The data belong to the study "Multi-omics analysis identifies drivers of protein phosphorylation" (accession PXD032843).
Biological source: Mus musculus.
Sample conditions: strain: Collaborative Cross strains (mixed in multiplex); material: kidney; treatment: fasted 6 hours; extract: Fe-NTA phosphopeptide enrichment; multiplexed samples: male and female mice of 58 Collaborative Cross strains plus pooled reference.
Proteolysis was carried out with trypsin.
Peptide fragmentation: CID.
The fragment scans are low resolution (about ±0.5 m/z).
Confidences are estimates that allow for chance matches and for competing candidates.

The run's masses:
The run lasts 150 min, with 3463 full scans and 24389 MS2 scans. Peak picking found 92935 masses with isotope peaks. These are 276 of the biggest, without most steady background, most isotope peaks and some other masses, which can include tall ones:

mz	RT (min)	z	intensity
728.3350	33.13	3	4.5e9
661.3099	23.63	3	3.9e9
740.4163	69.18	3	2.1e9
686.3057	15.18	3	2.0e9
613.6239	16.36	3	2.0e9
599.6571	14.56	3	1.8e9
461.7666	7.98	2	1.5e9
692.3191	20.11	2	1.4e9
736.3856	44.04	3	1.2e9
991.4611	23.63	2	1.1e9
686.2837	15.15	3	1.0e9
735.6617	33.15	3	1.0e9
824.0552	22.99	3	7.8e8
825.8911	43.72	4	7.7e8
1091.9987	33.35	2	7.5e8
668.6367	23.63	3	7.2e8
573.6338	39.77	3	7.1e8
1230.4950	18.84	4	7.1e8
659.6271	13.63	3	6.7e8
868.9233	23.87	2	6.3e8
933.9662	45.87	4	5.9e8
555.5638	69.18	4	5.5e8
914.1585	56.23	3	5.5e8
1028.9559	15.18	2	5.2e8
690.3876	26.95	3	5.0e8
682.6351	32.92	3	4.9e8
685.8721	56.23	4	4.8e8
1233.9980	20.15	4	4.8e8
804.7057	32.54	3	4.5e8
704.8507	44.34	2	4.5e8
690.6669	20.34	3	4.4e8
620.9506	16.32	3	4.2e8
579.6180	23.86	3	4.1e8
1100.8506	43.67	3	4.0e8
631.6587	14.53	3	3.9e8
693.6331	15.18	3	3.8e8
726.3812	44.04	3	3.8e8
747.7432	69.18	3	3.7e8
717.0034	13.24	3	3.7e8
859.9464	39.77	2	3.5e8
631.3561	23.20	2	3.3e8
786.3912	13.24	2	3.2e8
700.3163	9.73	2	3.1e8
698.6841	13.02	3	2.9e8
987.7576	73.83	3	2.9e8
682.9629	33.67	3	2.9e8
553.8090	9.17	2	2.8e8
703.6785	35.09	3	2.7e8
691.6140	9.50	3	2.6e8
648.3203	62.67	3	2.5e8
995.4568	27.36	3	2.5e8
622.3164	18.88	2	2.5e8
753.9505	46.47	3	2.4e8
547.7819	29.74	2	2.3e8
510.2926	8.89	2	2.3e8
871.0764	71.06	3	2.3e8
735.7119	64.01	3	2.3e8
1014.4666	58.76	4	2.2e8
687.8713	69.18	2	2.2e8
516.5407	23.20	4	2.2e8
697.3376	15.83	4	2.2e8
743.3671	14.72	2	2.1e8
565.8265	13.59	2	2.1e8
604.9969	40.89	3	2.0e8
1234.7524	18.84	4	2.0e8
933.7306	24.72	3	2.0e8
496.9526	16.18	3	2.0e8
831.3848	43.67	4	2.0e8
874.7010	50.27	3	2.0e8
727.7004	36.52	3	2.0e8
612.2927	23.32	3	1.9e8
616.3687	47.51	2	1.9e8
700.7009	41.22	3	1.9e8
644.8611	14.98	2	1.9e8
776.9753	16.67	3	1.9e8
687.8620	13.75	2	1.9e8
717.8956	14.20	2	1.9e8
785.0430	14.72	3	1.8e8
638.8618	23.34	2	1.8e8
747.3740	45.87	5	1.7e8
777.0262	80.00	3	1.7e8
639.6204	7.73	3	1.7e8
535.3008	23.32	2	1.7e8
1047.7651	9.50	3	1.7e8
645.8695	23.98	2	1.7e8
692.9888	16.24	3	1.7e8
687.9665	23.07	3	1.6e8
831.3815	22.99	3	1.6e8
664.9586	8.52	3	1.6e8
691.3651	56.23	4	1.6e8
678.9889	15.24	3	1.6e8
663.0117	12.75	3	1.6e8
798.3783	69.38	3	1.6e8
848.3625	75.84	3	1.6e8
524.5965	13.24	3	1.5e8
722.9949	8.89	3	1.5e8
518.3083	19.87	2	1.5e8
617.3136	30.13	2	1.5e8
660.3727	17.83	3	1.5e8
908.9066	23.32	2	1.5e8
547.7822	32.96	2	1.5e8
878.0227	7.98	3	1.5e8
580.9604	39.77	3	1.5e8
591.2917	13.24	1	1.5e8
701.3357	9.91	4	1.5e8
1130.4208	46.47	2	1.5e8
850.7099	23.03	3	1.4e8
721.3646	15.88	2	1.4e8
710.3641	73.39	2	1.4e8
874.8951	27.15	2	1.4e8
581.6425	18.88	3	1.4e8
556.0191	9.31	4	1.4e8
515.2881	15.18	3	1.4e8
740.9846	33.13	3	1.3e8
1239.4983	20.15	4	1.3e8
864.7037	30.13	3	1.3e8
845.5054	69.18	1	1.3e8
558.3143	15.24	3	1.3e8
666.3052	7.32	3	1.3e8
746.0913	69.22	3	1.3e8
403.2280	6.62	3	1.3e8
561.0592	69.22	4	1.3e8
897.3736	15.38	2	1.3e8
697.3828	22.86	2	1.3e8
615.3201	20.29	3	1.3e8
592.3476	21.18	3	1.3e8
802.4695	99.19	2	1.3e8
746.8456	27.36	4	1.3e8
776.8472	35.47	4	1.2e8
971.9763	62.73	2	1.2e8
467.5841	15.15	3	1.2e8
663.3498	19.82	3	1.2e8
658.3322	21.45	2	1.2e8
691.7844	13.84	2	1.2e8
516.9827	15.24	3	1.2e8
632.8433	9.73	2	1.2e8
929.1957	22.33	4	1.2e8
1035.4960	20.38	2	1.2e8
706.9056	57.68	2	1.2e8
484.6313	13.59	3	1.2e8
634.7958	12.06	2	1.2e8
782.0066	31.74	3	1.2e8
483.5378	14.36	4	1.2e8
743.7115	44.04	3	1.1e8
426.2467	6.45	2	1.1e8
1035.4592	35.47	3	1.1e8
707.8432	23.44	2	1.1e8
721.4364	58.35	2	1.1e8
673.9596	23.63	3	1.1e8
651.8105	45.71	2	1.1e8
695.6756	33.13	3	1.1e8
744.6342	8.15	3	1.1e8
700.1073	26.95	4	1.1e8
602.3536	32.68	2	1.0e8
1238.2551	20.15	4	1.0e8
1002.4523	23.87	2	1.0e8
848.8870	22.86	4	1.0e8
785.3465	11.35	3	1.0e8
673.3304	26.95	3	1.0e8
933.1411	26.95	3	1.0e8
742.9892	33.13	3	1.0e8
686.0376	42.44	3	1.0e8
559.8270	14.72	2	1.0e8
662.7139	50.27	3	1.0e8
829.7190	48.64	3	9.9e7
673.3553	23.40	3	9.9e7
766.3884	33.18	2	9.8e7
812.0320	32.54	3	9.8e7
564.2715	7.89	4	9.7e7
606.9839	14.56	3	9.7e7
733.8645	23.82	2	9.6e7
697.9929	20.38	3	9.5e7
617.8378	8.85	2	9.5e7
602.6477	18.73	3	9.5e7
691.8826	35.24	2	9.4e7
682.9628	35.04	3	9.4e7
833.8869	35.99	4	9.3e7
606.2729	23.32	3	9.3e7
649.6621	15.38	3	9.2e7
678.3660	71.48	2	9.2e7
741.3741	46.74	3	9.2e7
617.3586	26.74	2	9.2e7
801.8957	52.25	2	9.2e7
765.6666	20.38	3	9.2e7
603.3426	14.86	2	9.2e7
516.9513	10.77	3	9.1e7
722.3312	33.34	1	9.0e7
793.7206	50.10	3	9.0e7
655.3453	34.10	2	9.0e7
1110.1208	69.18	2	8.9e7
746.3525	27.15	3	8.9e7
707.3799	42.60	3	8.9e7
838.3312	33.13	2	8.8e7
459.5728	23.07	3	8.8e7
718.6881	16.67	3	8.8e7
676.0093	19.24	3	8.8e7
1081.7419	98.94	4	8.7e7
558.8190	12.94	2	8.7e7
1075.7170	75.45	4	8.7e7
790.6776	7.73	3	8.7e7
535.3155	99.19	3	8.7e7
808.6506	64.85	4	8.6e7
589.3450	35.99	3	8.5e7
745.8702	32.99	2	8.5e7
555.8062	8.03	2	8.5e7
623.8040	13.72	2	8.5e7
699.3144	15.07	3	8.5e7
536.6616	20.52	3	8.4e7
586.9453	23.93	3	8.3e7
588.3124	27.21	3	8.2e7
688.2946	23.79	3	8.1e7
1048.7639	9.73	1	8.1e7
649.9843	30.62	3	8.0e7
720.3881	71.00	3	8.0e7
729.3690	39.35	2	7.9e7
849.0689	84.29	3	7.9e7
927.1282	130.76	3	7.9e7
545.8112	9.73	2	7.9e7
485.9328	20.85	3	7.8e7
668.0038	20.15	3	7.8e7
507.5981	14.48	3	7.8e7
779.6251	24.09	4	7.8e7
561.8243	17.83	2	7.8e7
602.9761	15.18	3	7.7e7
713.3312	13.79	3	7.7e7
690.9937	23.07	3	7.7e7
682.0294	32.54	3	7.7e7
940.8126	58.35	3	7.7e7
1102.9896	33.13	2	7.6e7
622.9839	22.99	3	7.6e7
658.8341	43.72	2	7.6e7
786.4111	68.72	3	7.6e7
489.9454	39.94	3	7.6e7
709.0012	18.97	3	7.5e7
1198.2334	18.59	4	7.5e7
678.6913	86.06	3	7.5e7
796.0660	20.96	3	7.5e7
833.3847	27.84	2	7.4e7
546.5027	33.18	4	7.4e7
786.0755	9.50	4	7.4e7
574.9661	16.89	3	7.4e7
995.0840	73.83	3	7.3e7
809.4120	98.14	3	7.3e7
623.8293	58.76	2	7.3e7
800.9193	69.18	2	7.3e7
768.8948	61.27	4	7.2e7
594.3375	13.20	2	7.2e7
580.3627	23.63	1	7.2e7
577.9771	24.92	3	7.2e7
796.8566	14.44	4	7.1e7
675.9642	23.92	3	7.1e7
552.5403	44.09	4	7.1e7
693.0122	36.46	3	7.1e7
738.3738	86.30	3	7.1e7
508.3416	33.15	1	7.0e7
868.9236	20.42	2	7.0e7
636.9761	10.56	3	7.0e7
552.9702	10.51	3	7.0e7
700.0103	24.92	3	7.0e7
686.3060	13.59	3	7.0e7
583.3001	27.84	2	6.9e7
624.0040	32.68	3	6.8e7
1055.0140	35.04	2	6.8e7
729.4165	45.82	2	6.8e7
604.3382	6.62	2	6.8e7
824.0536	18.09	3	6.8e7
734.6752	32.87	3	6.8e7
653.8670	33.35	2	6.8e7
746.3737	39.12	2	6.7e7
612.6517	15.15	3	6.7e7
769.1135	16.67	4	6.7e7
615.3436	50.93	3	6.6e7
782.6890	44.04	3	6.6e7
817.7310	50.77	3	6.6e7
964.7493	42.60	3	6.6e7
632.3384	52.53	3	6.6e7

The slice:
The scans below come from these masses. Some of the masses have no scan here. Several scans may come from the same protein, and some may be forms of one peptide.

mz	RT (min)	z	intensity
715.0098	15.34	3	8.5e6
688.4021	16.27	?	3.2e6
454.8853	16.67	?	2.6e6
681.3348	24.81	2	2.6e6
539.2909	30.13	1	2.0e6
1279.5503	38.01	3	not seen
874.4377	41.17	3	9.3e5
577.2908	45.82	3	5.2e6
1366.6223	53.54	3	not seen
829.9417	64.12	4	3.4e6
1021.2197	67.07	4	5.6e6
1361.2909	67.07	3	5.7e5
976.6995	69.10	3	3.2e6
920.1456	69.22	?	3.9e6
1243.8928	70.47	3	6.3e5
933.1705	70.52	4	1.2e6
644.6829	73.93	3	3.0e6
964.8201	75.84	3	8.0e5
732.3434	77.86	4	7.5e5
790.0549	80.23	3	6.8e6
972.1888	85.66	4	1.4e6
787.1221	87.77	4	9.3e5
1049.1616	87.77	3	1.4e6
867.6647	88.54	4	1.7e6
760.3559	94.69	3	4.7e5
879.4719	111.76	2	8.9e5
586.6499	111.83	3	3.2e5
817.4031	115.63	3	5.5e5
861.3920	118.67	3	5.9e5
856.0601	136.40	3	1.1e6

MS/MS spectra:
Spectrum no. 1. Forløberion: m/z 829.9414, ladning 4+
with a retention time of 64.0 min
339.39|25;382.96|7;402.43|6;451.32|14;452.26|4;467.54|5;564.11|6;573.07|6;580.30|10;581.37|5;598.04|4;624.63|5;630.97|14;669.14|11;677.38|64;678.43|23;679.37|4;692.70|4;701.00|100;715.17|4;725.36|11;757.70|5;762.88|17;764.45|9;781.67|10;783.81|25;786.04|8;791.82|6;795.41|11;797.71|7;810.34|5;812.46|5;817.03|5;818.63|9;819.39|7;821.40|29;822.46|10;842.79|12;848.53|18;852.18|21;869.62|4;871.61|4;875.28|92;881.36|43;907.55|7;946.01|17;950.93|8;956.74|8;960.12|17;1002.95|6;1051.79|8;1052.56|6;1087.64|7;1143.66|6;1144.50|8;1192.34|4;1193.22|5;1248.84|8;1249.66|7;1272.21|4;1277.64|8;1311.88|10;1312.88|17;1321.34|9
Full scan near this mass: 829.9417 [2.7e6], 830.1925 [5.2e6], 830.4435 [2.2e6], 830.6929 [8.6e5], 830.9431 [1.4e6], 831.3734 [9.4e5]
Peptide call: (+304.21)-RLEQTPVRDPS(+79.97)PEPDAPLLGSPEK(+304.21) - fairly confident; or (+304.21)-RLEQT(+79.97)PVRDPSPEPDAPLLGSPEK(+304.21) - doubtful
Fragment matches, assuming the first:
339.39: y3^2+
451.32: y1
452.26: y1 13C
580.30: y2
581.37: y2 13C
677.38: y3
678.43: y3 13C
764.45: y4
783.81: b11-H3PO4^2+
795.41: b18^3+
818.63: y13-H2O^2+
821.40: y5
822.46: y5 13C
881.36: b12^2+
1192.34: b18^2+
1193.22: y19^2+
1248.84: b19^2+
1277.64: b20^2+
1311.88: b21-H2O^2+

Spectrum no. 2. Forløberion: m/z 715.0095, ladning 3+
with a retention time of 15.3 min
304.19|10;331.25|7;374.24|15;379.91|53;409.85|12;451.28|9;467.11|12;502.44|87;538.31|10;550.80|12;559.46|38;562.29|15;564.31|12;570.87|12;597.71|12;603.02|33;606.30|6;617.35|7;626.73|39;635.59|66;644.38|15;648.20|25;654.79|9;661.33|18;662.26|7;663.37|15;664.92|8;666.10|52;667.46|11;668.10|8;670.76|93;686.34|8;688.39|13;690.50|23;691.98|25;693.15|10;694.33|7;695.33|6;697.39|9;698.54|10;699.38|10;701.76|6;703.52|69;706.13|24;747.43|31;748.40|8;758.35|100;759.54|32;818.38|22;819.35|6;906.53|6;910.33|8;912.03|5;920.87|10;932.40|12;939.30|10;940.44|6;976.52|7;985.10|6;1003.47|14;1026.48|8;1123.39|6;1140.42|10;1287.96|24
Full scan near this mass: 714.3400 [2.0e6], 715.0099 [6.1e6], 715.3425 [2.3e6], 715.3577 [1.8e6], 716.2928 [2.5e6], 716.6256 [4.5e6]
Peptide call: (+304.21)-SQGAVANANST(+79.97)PPPYER - fairly confident
Fragment matches:
304.19: y2
331.25: y5^2+
374.24: b5^2+
379.91: y6^2+
409.85: b6^2+
467.11: y3
502.44: b8^2+
559.46: b9^2+
564.31: y4
570.87: y9^2+
603.02: b10^2+
606.30: y10^2+
644.38: b11-H3PO4^2+
648.20: b4
661.33: y5
662.26: y5 13C
663.37: y11^2+
747.43: b5
758.35: y6
759.54: y6 13C
818.38: b6
819.35: b6 13C
920.87: b15^2+
932.40: b7
939.30: y7
940.44: y7 13C
985.10: b16^2+
1003.47: b8
1026.48: y8
1123.39: y9-NH3
1140.42: y9

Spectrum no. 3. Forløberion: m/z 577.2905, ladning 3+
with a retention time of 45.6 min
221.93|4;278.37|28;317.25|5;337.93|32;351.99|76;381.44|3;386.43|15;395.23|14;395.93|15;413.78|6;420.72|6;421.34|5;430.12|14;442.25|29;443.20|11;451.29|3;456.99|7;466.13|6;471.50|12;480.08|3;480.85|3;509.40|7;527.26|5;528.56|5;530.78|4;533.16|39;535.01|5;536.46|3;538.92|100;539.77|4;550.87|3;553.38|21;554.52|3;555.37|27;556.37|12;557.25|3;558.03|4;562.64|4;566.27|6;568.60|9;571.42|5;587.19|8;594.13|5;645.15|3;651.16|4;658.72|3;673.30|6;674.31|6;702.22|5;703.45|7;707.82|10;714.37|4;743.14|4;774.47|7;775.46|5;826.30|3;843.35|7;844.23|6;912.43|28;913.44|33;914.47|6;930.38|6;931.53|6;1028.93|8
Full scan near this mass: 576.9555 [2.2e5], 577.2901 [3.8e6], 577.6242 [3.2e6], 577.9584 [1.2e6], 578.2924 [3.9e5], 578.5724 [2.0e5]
Peptide call: (+304.21)-HLFSS(+79.97)TENLAAR - leaning; or (+304.21)-HLFSST(+79.97)ENLAAR - doubtful; or (+304.21)-HLFS(+79.97)STENLAAR - doubtful
Fragment matches, assuming the first:
278.37: b2^2+
317.25: y3
351.99: b3^2+
386.43: b4-H2O^2+
395.23: b4^2+
430.12: y4 or b5-H3PO4^2+
442.25: b1
443.20: b1 13C
471.50: y8^2+
555.37: b2
556.37: b2 13C
673.30: y6
707.82: b9^2+
774.47: y7
843.35: y8-H3PO4
930.38: y9-H3PO4

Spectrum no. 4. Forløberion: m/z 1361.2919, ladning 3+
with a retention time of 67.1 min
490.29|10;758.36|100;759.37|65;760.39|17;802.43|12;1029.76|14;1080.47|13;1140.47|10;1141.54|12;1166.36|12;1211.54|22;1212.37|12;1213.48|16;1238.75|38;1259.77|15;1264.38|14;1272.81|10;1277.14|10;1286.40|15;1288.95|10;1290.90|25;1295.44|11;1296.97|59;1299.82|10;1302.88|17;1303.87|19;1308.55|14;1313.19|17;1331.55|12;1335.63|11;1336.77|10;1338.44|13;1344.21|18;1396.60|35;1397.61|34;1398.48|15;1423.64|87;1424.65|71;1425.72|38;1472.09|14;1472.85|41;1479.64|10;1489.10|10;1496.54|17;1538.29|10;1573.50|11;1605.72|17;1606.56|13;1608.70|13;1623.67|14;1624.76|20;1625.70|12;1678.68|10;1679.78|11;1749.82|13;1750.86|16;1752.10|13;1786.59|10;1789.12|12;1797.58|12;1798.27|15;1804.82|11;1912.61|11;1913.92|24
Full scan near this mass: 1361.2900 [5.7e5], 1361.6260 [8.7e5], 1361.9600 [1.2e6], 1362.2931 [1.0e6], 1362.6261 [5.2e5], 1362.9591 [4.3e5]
Peptide call: (+304.21)-GQPGSAYDGTGQPSAAYLSMSQGAVANANST(+79.97)PPPYER - tentative; or (+304.21)-GQPGSAYDGTGQPSAAYLSMSQGAVANANS(+79.97)TPPPYER - doubtful
Fragment matches, assuming the first:
490.29: b2
758.36: y6
802.43: b6
1080.47: b8
1140.47: y9
1211.54: y10
1212.37: y10 13C
1308.55: y11-NH3
1396.60: y12
1397.61: y12 13C
1423.64: b12
1424.65: b12 13C
1472.85: y28^2+
1605.72: y15-H2O
1606.56: y15-H2O 13C
1623.67: y15
1678.68: b15
1679.78: b15 13C
1749.82: b16
1750.86: b33-H2O^2+

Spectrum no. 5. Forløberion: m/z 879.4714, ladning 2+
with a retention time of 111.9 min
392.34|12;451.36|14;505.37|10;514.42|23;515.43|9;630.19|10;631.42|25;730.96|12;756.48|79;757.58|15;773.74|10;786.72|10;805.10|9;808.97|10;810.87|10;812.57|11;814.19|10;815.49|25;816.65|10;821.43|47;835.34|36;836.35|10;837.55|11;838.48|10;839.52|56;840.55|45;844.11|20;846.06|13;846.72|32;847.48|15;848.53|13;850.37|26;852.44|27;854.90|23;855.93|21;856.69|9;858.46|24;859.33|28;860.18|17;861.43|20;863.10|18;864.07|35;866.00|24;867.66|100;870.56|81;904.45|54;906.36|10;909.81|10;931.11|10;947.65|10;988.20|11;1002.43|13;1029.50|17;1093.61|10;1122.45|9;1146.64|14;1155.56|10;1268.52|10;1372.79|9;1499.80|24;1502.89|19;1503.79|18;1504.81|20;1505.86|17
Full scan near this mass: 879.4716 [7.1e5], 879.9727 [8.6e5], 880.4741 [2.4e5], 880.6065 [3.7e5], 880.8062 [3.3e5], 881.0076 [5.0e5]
Peptide call: (+304.21)-SLGS(+79.97)SADLELLLR - fairly confident; or (+304.21)-SLGSS(+79.97)ADLELLLR - doubtful
Fragment matches, assuming the first:
392.34: b1
505.37: b2
514.42: y4
515.43: y4 13C
631.42: b4-H3PO4
756.48: y6
757.58: y6 13C
870.56: p-H2O^2+
904.45: b7-H3PO4
1002.43: b7
1029.50: y9
1146.64: b9-H3PO4
1155.56: y11-H3PO4
1372.79: b11-H3PO4

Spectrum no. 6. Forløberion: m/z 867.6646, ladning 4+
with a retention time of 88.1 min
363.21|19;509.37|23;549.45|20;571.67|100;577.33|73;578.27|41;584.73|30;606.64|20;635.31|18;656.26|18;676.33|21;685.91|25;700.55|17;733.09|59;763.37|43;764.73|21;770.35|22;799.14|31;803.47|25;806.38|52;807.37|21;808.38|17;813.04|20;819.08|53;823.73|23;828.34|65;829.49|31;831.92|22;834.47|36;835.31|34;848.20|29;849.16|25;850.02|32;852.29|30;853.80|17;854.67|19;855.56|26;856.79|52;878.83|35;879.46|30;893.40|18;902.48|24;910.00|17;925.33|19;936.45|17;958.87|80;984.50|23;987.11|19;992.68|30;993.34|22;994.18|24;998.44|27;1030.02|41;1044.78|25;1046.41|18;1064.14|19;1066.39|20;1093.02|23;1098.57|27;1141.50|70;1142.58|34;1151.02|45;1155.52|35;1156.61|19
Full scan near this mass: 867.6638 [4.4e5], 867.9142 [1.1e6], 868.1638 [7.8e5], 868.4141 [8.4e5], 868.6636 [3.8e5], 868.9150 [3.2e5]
Peptide call: (+304.21)-ATTPQLT(+79.97)DVSEDLDQQSLPSEPEEALNR - tentative; or (+304.21)-ATTPQLTDVS(+79.97)EDLDQQSLPSEPEEALNR - doubtful; or (+304.21)-ATT(+79.97)PQLTDVSEDLDQQSLPSEPEEALNR - doubtful
Fragment matches, assuming the first:
799.14: y14^2+
803.47: b5
828.34: y7
829.49: y7 13C
856.79: y15^2+
1064.14: b16^2+
1098.57: b17-H2O^2+
1141.50: y10
1142.58: y10 13C

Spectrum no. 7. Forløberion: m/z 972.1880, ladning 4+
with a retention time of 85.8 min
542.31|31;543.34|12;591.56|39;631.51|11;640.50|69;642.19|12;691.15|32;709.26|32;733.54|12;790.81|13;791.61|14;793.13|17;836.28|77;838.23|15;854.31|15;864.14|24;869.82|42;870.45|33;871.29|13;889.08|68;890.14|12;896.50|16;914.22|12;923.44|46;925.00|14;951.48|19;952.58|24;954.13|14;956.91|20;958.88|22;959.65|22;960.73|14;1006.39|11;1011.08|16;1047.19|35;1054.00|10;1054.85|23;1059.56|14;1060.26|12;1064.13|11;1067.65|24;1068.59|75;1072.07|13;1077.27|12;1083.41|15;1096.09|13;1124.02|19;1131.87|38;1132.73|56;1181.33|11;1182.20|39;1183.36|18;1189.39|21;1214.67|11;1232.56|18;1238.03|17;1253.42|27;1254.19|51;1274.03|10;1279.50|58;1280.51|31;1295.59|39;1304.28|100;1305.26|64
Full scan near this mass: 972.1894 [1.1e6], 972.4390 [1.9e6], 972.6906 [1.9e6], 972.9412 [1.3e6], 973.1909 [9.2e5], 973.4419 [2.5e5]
Peptide call: (+304.21)-SFADENNVFHDPVDGWQNETPSGSLES(+79.97)PAQAR - fairly confident
Fragment matches:
542.31: y5
543.34: y5 13C
640.50: y12^2+
709.26: y6
733.54: b10^2+
790.81: b11^2+
838.23: y7
854.31: b5
889.08: b13^2+
951.48: y8
1131.87: b17^2+
1182.20: y11
1183.36: y11 13C
1189.39: b18^2+
1253.42: b19^2+
1279.50: y12
1280.51: y12 13C
1304.28: b20^2+

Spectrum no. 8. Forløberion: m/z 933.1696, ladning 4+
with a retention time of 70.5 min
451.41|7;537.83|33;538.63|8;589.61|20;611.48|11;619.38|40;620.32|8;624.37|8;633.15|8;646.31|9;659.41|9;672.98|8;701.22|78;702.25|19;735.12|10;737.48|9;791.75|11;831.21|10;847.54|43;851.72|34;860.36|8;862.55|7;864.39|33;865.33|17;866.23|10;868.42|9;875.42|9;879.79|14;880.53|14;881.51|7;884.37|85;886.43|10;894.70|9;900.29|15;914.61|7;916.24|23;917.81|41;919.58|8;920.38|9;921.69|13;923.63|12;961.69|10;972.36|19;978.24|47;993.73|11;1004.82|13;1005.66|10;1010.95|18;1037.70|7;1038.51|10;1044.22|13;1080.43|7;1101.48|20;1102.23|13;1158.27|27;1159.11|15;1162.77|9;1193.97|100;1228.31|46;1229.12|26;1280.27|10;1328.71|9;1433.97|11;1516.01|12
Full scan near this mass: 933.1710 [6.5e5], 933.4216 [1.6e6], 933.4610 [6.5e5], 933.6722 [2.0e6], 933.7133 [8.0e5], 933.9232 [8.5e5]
Peptide call: (+304.21)-NLNNSNLFSPVNHDSEDLAS(+79.97)PSEYPENGER - fairly confident; or (+304.21)-NLNNSNLFSPVNHDSEDLASPS(+79.97)EYPENGER - doubtful
Fragment matches, assuming the first:
537.83: b7^2+
646.31: b3
659.41: y12-H3PO4^2+
672.98: y11^2+
701.22: y6
702.25: y6 13C
847.54: b5
864.39: y7
865.33: y7 13C
961.69: b6 or y25^3+
1044.22: b16^2+
1080.43: y9
1101.48: b17^2+
1158.27: b18^2+
1162.77: y21-H3PO4^2+ or y20^2+
1193.97: b19^2+
1228.31: b20-H3PO4^2+
1328.71: y23^2+
1433.97: b23^2+

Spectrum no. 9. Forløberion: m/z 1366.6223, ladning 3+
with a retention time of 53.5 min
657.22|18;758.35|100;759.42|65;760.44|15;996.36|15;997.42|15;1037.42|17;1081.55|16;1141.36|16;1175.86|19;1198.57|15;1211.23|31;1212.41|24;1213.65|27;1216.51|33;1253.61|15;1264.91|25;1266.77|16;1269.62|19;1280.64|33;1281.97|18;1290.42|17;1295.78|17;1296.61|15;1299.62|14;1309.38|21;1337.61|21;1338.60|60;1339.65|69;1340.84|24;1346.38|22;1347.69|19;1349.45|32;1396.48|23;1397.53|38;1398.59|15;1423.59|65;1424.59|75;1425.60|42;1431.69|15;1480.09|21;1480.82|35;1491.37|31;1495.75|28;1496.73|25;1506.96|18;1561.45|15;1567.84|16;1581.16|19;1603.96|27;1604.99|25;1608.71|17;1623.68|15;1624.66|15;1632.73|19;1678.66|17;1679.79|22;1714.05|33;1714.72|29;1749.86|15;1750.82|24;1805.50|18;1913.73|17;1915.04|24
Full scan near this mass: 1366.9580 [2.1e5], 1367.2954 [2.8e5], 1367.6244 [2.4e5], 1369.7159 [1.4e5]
Peptide call: (+304.21)-GQPGSAYDGTGQPSAAYLSM(+15.99)SQGAVANANST(+79.97)PPPYER - tentative; or (+304.21)-GQPGSAYDGTGQPSAAYLSM(+15.99)SQGAVANANS(+79.97)TPPPYER - doubtful
Fragment matches, assuming the first:
758.35: y6
1037.42: y19^2+
1266.77: b23^2+
1280.64: y24-H2O^2+
1396.48: y12
1397.53: y13-H3PO4
1398.59: y13-H3PO4 13C
1423.59: b12
1480.09: b28^2+
1480.82: y28^2+
1495.75: y13
1496.73: y13 13C
1623.68: y15
1624.66: y15 13C
1678.66: b15
1679.79: b15 13C
1749.86: b16
1913.73: b36-H3PO4^2+

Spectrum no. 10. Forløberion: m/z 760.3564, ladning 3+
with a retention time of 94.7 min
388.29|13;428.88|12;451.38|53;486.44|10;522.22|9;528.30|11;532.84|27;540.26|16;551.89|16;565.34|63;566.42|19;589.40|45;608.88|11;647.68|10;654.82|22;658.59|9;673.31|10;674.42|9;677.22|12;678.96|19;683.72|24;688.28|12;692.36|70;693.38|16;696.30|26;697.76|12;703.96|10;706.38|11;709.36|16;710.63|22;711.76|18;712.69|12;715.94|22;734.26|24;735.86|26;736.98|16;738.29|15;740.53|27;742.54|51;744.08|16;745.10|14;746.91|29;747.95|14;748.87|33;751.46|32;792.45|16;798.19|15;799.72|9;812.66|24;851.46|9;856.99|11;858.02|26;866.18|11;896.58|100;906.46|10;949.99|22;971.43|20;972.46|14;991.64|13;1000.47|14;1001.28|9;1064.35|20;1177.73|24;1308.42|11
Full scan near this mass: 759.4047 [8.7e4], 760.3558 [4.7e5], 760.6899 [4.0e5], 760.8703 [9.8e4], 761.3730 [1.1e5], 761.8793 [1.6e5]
Peptide call: (+304.21)-FS(+79.97)GGYPALMDC(+57.02)MNK(+304.21) - tentative; or (+304.21)-FSGGY(+79.97)PALMDC(+57.02)MNK(+304.21) - doubtful
Fragment matches, assuming the first:
428.88: y4^2+
451.38: y1
486.44: y5^2+
532.84: b7^2+
540.26: b8-H3PO4^2+
551.89: y6^2+
565.34: y2
566.42: y2 13C
589.40: b8^2+
654.82: b9^2+
692.36: y9^2+
696.30: y3
792.45: b11^2+
858.02: b12^2+
896.58: b5
971.43: y5
972.46: y5 13C
1064.35: b7
1177.73: b8
1308.42: b9

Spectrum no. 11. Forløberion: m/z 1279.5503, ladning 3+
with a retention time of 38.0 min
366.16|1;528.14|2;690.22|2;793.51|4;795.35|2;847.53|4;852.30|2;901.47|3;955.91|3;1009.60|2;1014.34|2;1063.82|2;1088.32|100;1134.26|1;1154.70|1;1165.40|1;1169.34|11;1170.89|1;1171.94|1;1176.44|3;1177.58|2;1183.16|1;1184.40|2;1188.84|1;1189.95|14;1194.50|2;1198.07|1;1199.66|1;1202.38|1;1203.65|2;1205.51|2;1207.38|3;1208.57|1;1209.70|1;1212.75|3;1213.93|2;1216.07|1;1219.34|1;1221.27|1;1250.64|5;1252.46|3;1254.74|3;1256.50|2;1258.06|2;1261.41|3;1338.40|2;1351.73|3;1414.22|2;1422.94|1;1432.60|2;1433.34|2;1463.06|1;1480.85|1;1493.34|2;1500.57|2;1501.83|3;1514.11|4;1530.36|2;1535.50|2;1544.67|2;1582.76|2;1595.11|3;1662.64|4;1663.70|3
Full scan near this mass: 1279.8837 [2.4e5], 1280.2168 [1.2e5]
Peptide call: unassigned

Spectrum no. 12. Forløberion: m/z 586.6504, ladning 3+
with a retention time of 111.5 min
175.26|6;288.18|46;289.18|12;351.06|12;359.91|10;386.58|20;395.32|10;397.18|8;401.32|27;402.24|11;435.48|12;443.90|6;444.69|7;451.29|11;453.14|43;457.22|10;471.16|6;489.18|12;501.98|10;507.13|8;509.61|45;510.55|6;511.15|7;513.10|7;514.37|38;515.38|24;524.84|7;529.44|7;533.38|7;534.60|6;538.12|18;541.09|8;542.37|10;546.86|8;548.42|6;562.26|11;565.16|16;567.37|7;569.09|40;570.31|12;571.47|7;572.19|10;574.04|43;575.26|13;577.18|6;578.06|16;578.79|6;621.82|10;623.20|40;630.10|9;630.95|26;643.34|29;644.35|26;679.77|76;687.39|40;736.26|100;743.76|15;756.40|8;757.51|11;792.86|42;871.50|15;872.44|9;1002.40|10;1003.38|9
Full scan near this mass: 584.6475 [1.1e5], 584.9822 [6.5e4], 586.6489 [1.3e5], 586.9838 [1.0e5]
Same neutral mass as scan 5, at another charge and at about the same time. Shared peaks include scan 5's b7, y4 and y6.
Peptide call: (+304.21)-SLGS(+79.97)SADLELLLR - leaning; or (+304.21)-SLGSS(+79.97)ADLELLLR - doubtful; or (+304.21)-S(+79.97)LGSSADLELLLR - doubtful
Fragment matches, assuming the first:
288.18: y2
395.32: b6-H3PO4^2+
401.32: y3
444.69: b6^2+
501.98: b7^2+
509.61: b8-H3PO4^2+
514.37: y4
562.26: b3
574.04: b9-H3PO4^2+
578.79: y11-H3PO4^2+
623.20: b9^2+
643.34: y5
679.77: b10^2+
736.26: b11^2+
756.40: y6
792.86: b12^2+
871.50: y7
872.44: y7 13C
1002.40: b7

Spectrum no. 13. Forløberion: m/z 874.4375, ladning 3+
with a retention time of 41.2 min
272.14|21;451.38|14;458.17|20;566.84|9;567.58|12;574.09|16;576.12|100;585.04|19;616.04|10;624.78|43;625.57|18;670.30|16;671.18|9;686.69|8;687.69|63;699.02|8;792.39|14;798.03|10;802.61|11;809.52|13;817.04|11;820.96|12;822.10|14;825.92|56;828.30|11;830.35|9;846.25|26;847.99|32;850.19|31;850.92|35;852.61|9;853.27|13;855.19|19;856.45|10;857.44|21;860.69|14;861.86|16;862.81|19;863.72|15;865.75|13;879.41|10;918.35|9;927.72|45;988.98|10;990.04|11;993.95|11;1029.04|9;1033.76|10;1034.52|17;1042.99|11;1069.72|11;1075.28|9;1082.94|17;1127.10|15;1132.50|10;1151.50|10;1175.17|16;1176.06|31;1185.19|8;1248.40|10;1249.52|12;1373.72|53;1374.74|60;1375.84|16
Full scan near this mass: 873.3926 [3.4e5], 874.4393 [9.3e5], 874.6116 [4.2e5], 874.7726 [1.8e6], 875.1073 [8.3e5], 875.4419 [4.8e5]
Peptide call: (+304.21)-RSEGALQVLDPGSRT(+79.97)PDGEPR - leaning; or (+304.21)-RSEGALQVLDPGS(+79.97)RTPDGEPR - doubtful
Fragment matches, assuming the first:
272.14: y2
458.17: y4
576.12: y10^2+
624.78: y11^2+
670.30: y6
671.18: y6 13C
687.69: b10^2+
852.61: y15^2+
918.35: b6
927.72: b15-H3PO4^2+
1033.76: b17-H3PO4^2+
1151.50: y10
1175.17: b20-H3PO4^2+
1176.06: b19^2+
1248.40: y11
1373.72: b10

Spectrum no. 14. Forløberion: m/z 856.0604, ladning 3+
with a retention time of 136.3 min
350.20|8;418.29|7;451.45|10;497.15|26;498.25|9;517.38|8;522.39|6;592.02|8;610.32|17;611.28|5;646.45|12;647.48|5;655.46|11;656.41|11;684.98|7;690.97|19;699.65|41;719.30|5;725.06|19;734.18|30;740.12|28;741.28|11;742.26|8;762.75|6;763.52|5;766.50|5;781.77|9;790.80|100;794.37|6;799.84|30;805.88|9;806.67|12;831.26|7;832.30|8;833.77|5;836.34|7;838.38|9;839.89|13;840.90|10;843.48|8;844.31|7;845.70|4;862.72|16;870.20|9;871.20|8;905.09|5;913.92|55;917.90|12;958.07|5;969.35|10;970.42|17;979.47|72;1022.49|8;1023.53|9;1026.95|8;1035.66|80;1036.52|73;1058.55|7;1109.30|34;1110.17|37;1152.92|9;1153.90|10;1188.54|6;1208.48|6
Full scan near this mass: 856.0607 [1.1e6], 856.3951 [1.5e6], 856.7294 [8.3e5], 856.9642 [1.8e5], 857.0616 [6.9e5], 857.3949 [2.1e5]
Peptide call: (+304.21)-LVESEC(+57.02)C(+57.02)QSSLVEMIFSED - fairly confident
Fragment matches:
350.20: y3
418.29: b1
497.15: y4
498.25: y4 13C
517.38: b2
610.32: y5
611.28: y5 13C
646.45: b3
647.48: b3 13C
699.65: b9^2+
790.80: b11-H2O^2+
799.84: b11^2+
862.72: b5
870.20: y7
913.92: b13^2+
969.35: y8
1022.49: b6
1035.66: b15^2+
1109.30: b16^2+
1152.92: b17^2+

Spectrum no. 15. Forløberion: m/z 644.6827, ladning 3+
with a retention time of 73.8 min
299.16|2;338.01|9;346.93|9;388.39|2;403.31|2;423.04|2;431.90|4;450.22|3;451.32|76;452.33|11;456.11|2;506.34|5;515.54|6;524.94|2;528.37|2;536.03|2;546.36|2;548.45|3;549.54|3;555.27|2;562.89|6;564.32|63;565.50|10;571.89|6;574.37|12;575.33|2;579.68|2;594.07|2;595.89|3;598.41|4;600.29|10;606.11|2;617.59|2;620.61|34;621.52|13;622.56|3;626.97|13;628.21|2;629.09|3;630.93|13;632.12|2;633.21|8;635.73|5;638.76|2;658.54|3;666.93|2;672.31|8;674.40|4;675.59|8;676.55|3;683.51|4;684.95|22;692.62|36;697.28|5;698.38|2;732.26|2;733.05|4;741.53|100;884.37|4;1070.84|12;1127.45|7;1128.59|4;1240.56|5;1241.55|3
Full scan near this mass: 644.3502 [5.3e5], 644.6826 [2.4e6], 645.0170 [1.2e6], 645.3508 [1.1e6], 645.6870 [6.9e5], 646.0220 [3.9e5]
Peptide call: (+42.01)-MFEARLIQGS(+79.97)ILK(+304.21) - leaning; or (+304.21)-VT(+79.97)IEYYSQLK(+304.21) - doubtful
Fragment matches, assuming the first:
450.22: b3
451.32: y1
515.54: y6^2+
546.36: y2-H2O
564.32: y2
565.50: y2 13C
571.89: y7^2+
635.73: b11-H3PO4^2+
684.95: b11^2+
692.62: b12-H3PO4^2+
741.53: b12^2+

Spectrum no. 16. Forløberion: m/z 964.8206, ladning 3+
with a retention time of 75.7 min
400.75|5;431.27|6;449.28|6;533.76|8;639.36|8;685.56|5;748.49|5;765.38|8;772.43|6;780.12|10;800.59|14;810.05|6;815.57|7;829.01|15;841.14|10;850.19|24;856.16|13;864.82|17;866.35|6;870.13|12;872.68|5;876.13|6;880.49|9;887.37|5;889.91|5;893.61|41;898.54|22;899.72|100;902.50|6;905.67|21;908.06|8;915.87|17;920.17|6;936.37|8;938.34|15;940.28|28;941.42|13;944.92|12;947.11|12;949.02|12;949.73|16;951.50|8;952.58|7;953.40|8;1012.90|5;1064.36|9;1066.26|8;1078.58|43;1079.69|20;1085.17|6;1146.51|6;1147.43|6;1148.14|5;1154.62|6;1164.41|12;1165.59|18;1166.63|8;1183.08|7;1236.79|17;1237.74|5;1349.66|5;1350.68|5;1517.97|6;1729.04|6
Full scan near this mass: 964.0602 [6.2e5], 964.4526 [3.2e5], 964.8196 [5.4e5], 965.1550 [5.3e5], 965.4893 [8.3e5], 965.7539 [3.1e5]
Peptide call: (+304.21)-GS(+79.97)GRS(+79.97)SPAPNPALASPGPAQLQLVR - tentative; or (+304.21)-GS(+79.97)GRSS(+79.97)PAPNPALASPGPAQLQLVR - doubtful; or (+304.21)-GSGRS(+79.97)S(+79.97)PAPNPALASPGPAQLQLVR - doubtful
Fragment matches, assuming the first:
431.27: b2-H3PO4
533.76: b8-H3PO4^2+
639.36: b10-H3PO4^2+
772.43: b12^2+
780.12: b13-H3PO4^2+
815.57: b14-H3PO4^2+
829.01: b13^2+
856.16: y17-H2O^2+ or b14-NH3^2+
864.82: y17^2+ or b14^2+
936.37: b17-H3PO4^2+
949.02: y19^2+
1078.58: y10
1079.69: y10 13C
1146.51: b8-H2O
1164.41: b8
1165.59: y11
1166.63: y11 13C
1236.79: y12
1237.74: y12 13C
1349.66: y13
1350.68: y13 13C
1517.97: y15
1729.04: y17

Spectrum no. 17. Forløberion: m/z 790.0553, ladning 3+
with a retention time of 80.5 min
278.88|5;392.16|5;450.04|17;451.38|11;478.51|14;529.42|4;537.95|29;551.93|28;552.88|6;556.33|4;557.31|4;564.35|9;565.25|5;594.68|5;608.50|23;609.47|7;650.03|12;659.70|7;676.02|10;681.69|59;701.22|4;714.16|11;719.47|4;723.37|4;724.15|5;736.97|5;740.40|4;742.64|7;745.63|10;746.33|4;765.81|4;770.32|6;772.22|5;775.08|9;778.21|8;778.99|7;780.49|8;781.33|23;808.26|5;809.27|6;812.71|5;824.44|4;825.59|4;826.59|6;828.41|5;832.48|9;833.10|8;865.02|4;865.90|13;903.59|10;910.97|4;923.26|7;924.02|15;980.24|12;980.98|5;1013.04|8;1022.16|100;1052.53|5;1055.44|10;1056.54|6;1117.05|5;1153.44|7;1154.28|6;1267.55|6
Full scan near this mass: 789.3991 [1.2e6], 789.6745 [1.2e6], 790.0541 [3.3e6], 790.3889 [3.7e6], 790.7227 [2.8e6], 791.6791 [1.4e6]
Peptide call: (+304.21)-GGHINDGFLTEDERLT(+79.97)PL - confident
Fragment matches:
450.04: b6^2+
478.51: b7^2+
551.93: b8^2+
556.33: b3
608.50: b9^2+
650.03: b10-H2O^2+
681.69: b16-H3PO4^3+
723.37: b11^2+
781.33: b12^2+
808.26: y6
980.24: b15^2+
1052.53: y8
1055.44: y9-H3PO4
1056.54: y9-H3PO4 13C
1153.44: y9
1154.28: y9 13C

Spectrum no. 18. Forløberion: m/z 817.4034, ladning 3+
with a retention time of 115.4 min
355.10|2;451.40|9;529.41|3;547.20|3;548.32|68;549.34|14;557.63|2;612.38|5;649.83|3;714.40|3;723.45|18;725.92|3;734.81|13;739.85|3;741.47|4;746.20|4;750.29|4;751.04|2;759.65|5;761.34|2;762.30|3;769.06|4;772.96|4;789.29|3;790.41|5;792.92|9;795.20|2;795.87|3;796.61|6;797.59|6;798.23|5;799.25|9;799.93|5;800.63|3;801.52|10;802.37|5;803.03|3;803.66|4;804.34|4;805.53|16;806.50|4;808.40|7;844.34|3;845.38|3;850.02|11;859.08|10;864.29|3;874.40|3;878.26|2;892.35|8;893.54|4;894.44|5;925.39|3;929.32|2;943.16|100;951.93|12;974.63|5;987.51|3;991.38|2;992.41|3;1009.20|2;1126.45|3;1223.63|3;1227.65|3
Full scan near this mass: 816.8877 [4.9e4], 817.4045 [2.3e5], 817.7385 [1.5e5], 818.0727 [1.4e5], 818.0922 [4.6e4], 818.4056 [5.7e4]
Peptide call: (+304.21)-SSSMS(+79.97)YVDGFIGTWPK(+304.21) - doubtful; or (+304.21)-SSS(+79.97)MSYVDGFIGTWPK(+304.21) - doubtful; or (+304.21)-SS(+79.97)SMSYVDGFIGTWPK(+304.21) - doubtful; or (+304.21)-S(+79.97)SSMSYVDGFIGTWPK(+304.21) - doubtful
Fragment matches, assuming the first:
451.40: y1
548.32: y2
549.34: y2 13C
723.45: b10^2+
799.25: b12-H2O^2+
850.02: b13-H2O^2+
859.08: b13^2+
864.29: b5
943.16: y13^2+
951.93: b14^2+ or b15-H3PO4^2+
1126.45: b7

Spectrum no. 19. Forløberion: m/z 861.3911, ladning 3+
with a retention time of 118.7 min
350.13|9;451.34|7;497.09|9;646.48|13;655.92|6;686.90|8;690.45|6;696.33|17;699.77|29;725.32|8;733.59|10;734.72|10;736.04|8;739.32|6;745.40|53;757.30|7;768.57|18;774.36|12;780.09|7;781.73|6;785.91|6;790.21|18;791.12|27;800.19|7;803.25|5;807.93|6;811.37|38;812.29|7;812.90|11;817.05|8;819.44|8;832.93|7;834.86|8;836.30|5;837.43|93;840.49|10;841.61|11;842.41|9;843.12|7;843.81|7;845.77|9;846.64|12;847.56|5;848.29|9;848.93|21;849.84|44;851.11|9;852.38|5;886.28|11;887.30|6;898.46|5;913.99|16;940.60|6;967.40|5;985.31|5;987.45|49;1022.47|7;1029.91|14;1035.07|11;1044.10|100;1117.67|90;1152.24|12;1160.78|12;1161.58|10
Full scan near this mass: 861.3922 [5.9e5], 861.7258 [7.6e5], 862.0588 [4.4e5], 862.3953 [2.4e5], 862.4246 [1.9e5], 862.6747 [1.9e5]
Compared with scan 14, the neutral mass is about 15.99 Da heavier. The peaks in common include that scan's b3, b6, b9^2+, y3 and y4. Shifted by that mass, divided by the ion's charge: that scan's b17^2+ to 1160.78, y7 to 886.28, y8 to 985.31.
Peptide call: (+304.21)-LVESEC(+57.02)C(+57.02)QSSLVEM(+15.99)IFSED - fairly confident
Fragment matches:
350.13: y3
497.09: y4
646.48: b3
690.45: b9-H2O^2+
699.77: b9^2+
733.59: b4
739.32: y6-H2O
757.30: y6
848.93: b12^2+
886.28: y7
887.30: y7 13C
967.40: y8-H2O
985.31: y8
987.45: b14^2+
1022.47: b6
1160.78: b17^2+

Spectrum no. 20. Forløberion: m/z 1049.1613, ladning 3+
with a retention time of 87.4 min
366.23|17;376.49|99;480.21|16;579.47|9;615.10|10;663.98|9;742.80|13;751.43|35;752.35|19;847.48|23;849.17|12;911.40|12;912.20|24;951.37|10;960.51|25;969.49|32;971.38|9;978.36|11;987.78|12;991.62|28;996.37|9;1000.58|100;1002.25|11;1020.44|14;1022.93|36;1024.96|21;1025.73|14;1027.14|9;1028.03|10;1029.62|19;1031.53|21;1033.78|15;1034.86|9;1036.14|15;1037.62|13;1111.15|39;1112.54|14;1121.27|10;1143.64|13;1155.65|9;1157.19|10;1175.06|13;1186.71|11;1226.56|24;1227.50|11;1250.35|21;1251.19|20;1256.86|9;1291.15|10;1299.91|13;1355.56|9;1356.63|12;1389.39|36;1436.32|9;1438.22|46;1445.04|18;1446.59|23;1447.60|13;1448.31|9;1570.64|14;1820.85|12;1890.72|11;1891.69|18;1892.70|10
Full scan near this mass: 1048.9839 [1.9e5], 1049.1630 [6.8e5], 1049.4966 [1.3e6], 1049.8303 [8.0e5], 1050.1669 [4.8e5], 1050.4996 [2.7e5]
Peptide call: (+304.21)-EDVSNFDDEFTSEAPILT(+79.97)PPREPR - fairly confident
Fragment matches:
376.49: y6^2+
615.10: y11-H3PO4^2+
663.98: y11^2+
751.43: y6
752.35: y6 13C
911.40: y16-H3PO4^2+
960.51: y16^2+
996.37: b6
1157.19: y20-H3PO4^2+
1226.56: b8
1227.50: b8 13C
1355.56: b9
1356.63: y23^2+
1890.72: b14

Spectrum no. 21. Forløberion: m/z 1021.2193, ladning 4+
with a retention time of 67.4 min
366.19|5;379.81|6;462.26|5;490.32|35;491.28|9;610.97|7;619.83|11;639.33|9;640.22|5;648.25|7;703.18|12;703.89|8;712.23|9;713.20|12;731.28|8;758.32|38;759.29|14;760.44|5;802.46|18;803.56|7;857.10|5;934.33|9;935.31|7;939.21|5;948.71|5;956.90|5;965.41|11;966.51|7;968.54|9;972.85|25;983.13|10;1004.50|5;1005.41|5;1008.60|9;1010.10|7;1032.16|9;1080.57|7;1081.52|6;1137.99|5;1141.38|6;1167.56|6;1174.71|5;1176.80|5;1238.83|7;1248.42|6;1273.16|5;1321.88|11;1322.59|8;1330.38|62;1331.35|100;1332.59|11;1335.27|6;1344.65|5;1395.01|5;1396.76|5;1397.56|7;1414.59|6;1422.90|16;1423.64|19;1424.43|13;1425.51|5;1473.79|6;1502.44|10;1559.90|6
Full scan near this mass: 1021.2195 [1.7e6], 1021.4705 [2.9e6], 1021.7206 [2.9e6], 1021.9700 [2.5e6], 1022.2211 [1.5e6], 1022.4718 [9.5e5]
Compared with scan 2, the neutral mass is about 1938.84 Da heavier. The peaks in common include scan 2's y6, y6^2+ and y7.
Peptide call: (+304.21)-GQPGSAYDGTGQPSAAYLSMSQGAVANANST(+79.97)PPPYER - leaning; or (+304.21)-GQPGSAYDGTGQPSAAYLSMSQGAVANANS(+79.97)TPPPYER - doubtful
Fragment matches, assuming the first:
379.81: y6^2+
462.26: a2
490.32: b2
491.28: b2 13C
619.83: b10^2+
712.23: b12^2+
731.28: b5
758.32: y6
759.29: y6 13C
802.46: b6
803.56: b6 13C
939.21: y7
965.41: b7
966.51: b7 13C
1004.50: b18-H2O^2+
1080.57: b8
1081.52: b8 13C
1330.38: y25^2+
1397.56: y13-H3PO4
1422.90: y27^2+
1423.64: b12

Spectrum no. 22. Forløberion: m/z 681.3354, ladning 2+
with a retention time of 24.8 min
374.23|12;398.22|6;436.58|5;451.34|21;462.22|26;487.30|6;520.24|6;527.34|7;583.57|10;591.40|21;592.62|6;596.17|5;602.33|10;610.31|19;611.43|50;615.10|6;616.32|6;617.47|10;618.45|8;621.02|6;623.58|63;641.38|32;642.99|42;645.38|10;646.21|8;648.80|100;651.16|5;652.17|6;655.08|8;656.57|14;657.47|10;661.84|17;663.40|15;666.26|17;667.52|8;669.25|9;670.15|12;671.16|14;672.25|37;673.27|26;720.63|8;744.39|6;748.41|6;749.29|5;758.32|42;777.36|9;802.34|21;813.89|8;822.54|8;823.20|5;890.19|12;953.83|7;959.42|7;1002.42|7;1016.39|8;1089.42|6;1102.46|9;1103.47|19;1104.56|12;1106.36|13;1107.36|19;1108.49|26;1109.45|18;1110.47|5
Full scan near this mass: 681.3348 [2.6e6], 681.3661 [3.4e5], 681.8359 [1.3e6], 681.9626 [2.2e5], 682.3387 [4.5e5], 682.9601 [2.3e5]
Peptide call: (+304.21)-S(+79.97)LGEESLSR - fairly confident
Fragment matches:
462.22: y4
487.30: b2-H3PO4
591.40: y5
672.25: p-H2O^2+
777.36: y7
802.34: b5-H3PO4
890.19: y8
959.42: a6
1002.42: b7-H3PO4
1089.42: b8-H3PO4

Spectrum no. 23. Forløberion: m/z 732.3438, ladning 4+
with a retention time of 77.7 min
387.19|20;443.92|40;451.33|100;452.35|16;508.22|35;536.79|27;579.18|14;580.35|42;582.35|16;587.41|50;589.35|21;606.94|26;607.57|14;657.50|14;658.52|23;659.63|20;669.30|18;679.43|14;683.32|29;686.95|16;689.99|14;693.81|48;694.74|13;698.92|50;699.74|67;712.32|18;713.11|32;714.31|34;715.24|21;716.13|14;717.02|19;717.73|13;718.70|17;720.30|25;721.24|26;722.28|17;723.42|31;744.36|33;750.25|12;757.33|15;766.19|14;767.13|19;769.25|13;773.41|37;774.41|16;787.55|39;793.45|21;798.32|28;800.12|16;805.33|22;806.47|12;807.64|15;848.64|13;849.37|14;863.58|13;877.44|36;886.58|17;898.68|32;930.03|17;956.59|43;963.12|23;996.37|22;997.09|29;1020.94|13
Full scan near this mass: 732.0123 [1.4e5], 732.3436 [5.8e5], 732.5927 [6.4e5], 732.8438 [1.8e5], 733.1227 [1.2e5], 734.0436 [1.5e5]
Peptide call: (+304.21)-NGILAIEGTGSDVDDDMS(+79.97)GDEK(+304.21) - tentative; or (+304.21)-NGILAIEGTGS(+79.97)DVDDDMSGDEK(+304.21) - doubtful; or (+304.21)-NGILAIEGT(+79.97)GSDVDDDMSGDEK(+304.21) - doubtful
Fragment matches, assuming the first:
451.33: y1
452.35: y1 13C
580.35: y2
589.35: b3
717.02: b12^2+
773.41: b5
774.41: b5 13C
805.33: y11^2+
877.44: y13^2+
886.58: b6
956.59: y15^2+
1020.94: y16^2+

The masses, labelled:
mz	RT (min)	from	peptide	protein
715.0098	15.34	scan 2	(+304.21)-SQGAVANANST(+79.97)PPPYER	Rbm14
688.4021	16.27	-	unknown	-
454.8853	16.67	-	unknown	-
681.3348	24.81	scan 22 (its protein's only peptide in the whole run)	(+304.21)-S(+79.97)LGEESLSR	Plcb3 (rests on one peptide)
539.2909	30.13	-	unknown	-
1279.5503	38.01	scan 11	unknown	-
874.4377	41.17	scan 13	(+304.21)-RSEGALQVLDPGSRT(+79.97)PDGEPR (site uncertain)	Kank3
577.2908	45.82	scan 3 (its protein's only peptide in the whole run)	(+304.21)-HLFSS(+79.97)TENLAAR (site uncertain)	Rab11fip1 (rests on one peptide)
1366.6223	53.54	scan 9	(+304.21)-GQPGSAYDGTGQPSAAYLSM(+15.99)SQGAVANANST(+79.97)PPPYER (site uncertain)	Rbm14
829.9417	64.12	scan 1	(+304.21)-RLEQTPVRDPS(+79.97)PEPDAPLLGSPEK(+304.21) (site uncertain)	Casc3
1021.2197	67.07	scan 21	(+304.21)-GQPGSAYDGTGQPSAAYLSMSQGAVANANST(+79.97)PPPYER (site uncertain)	Rbm14
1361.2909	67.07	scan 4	(+304.21)-GQPGSAYDGTGQPSAAYLSMSQGAVANANST(+79.97)PPPYER (site uncertain)	Rbm14
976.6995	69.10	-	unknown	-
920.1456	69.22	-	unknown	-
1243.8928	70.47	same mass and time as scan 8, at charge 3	(+304.21)-NLNNSNLFSPVNHDSEDLAS(+79.97)PSEYPENGER (site uncertain)	Nup98
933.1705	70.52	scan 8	(+304.21)-NLNNSNLFSPVNHDSEDLAS(+79.97)PSEYPENGER (site uncertain)	Nup98
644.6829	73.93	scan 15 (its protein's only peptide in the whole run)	(+42.01)-MFEARLIQGS(+79.97)ILK(+304.21) (uncertain)	Pcna, if the peptide is right (rests on one peptide)
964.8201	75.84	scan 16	(+304.21)-GS(+79.97)GRS(+79.97)SPAPNPALASPGPAQLQLVR (site uncertain)	Kank3
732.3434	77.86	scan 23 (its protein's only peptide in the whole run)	(+304.21)-NGILAIEGTGSDVDDDMS(+79.97)GDEK(+304.21) (site uncertain)	Usp9x (rests on one peptide)
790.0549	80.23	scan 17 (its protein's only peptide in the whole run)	(+304.21)-GGHINDGFLTEDERLT(+79.97)PL	Cltrn (rests on one peptide)
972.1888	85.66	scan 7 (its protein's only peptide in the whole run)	(+304.21)-SFADENNVFHDPVDGWQNETPSGSLES(+79.97)PAQAR	Ank3 (rests on one peptide)
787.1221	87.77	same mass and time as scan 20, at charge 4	(+304.21)-EDVSNFDDEFTSEAPILT(+79.97)PPREPR	Pkn2
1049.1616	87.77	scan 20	(+304.21)-EDVSNFDDEFTSEAPILT(+79.97)PPREPR	Pkn2
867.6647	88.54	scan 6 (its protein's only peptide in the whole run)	(+304.21)-ATTPQLT(+79.97)DVSEDLDQQSLPSEPEEALNR (site uncertain)	Retreg2 (rests on one peptide)
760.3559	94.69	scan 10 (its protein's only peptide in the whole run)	(+304.21)-FS(+79.97)GGYPALMDC(+57.02)MNK(+304.21) (site uncertain)	Nipsnap1 (rests on one peptide)
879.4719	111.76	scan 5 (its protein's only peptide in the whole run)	(+304.21)-SLGS(+79.97)SADLELLLR (site uncertain)	Slc35c2 (rests on one peptide)
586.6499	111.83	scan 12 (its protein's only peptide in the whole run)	(+304.21)-SLGS(+79.97)SADLELLLR (site uncertain)	Slc35c2 (rests on one peptide)
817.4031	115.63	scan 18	(+304.21)-SSSMS(+79.97)YVDGFIGTWPK(+304.21) (site uncertain)	Camsap2
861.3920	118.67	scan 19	(+304.21)-LVESEC(+57.02)C(+57.02)QSSLVEM(+15.99)IFSED	Txndc17
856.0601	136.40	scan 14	(+304.21)-LVESEC(+57.02)C(+57.02)QSSLVEMIFSED	Txndc17

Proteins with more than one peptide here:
- Scans 2, 4, 9 and 21: 2 peptides of RNA-binding protein 14 (Rbm14, Q8C2Q3). These scans cover residues 542-578 of its 669 residues.
- Scans 13 and 16: 2 peptides of KN motif and ankyrin repeat domain-containing protein 3 (Kank3, Q9Z1P7). These scans cover residues 162-186 and 278-298 of its 791 residues.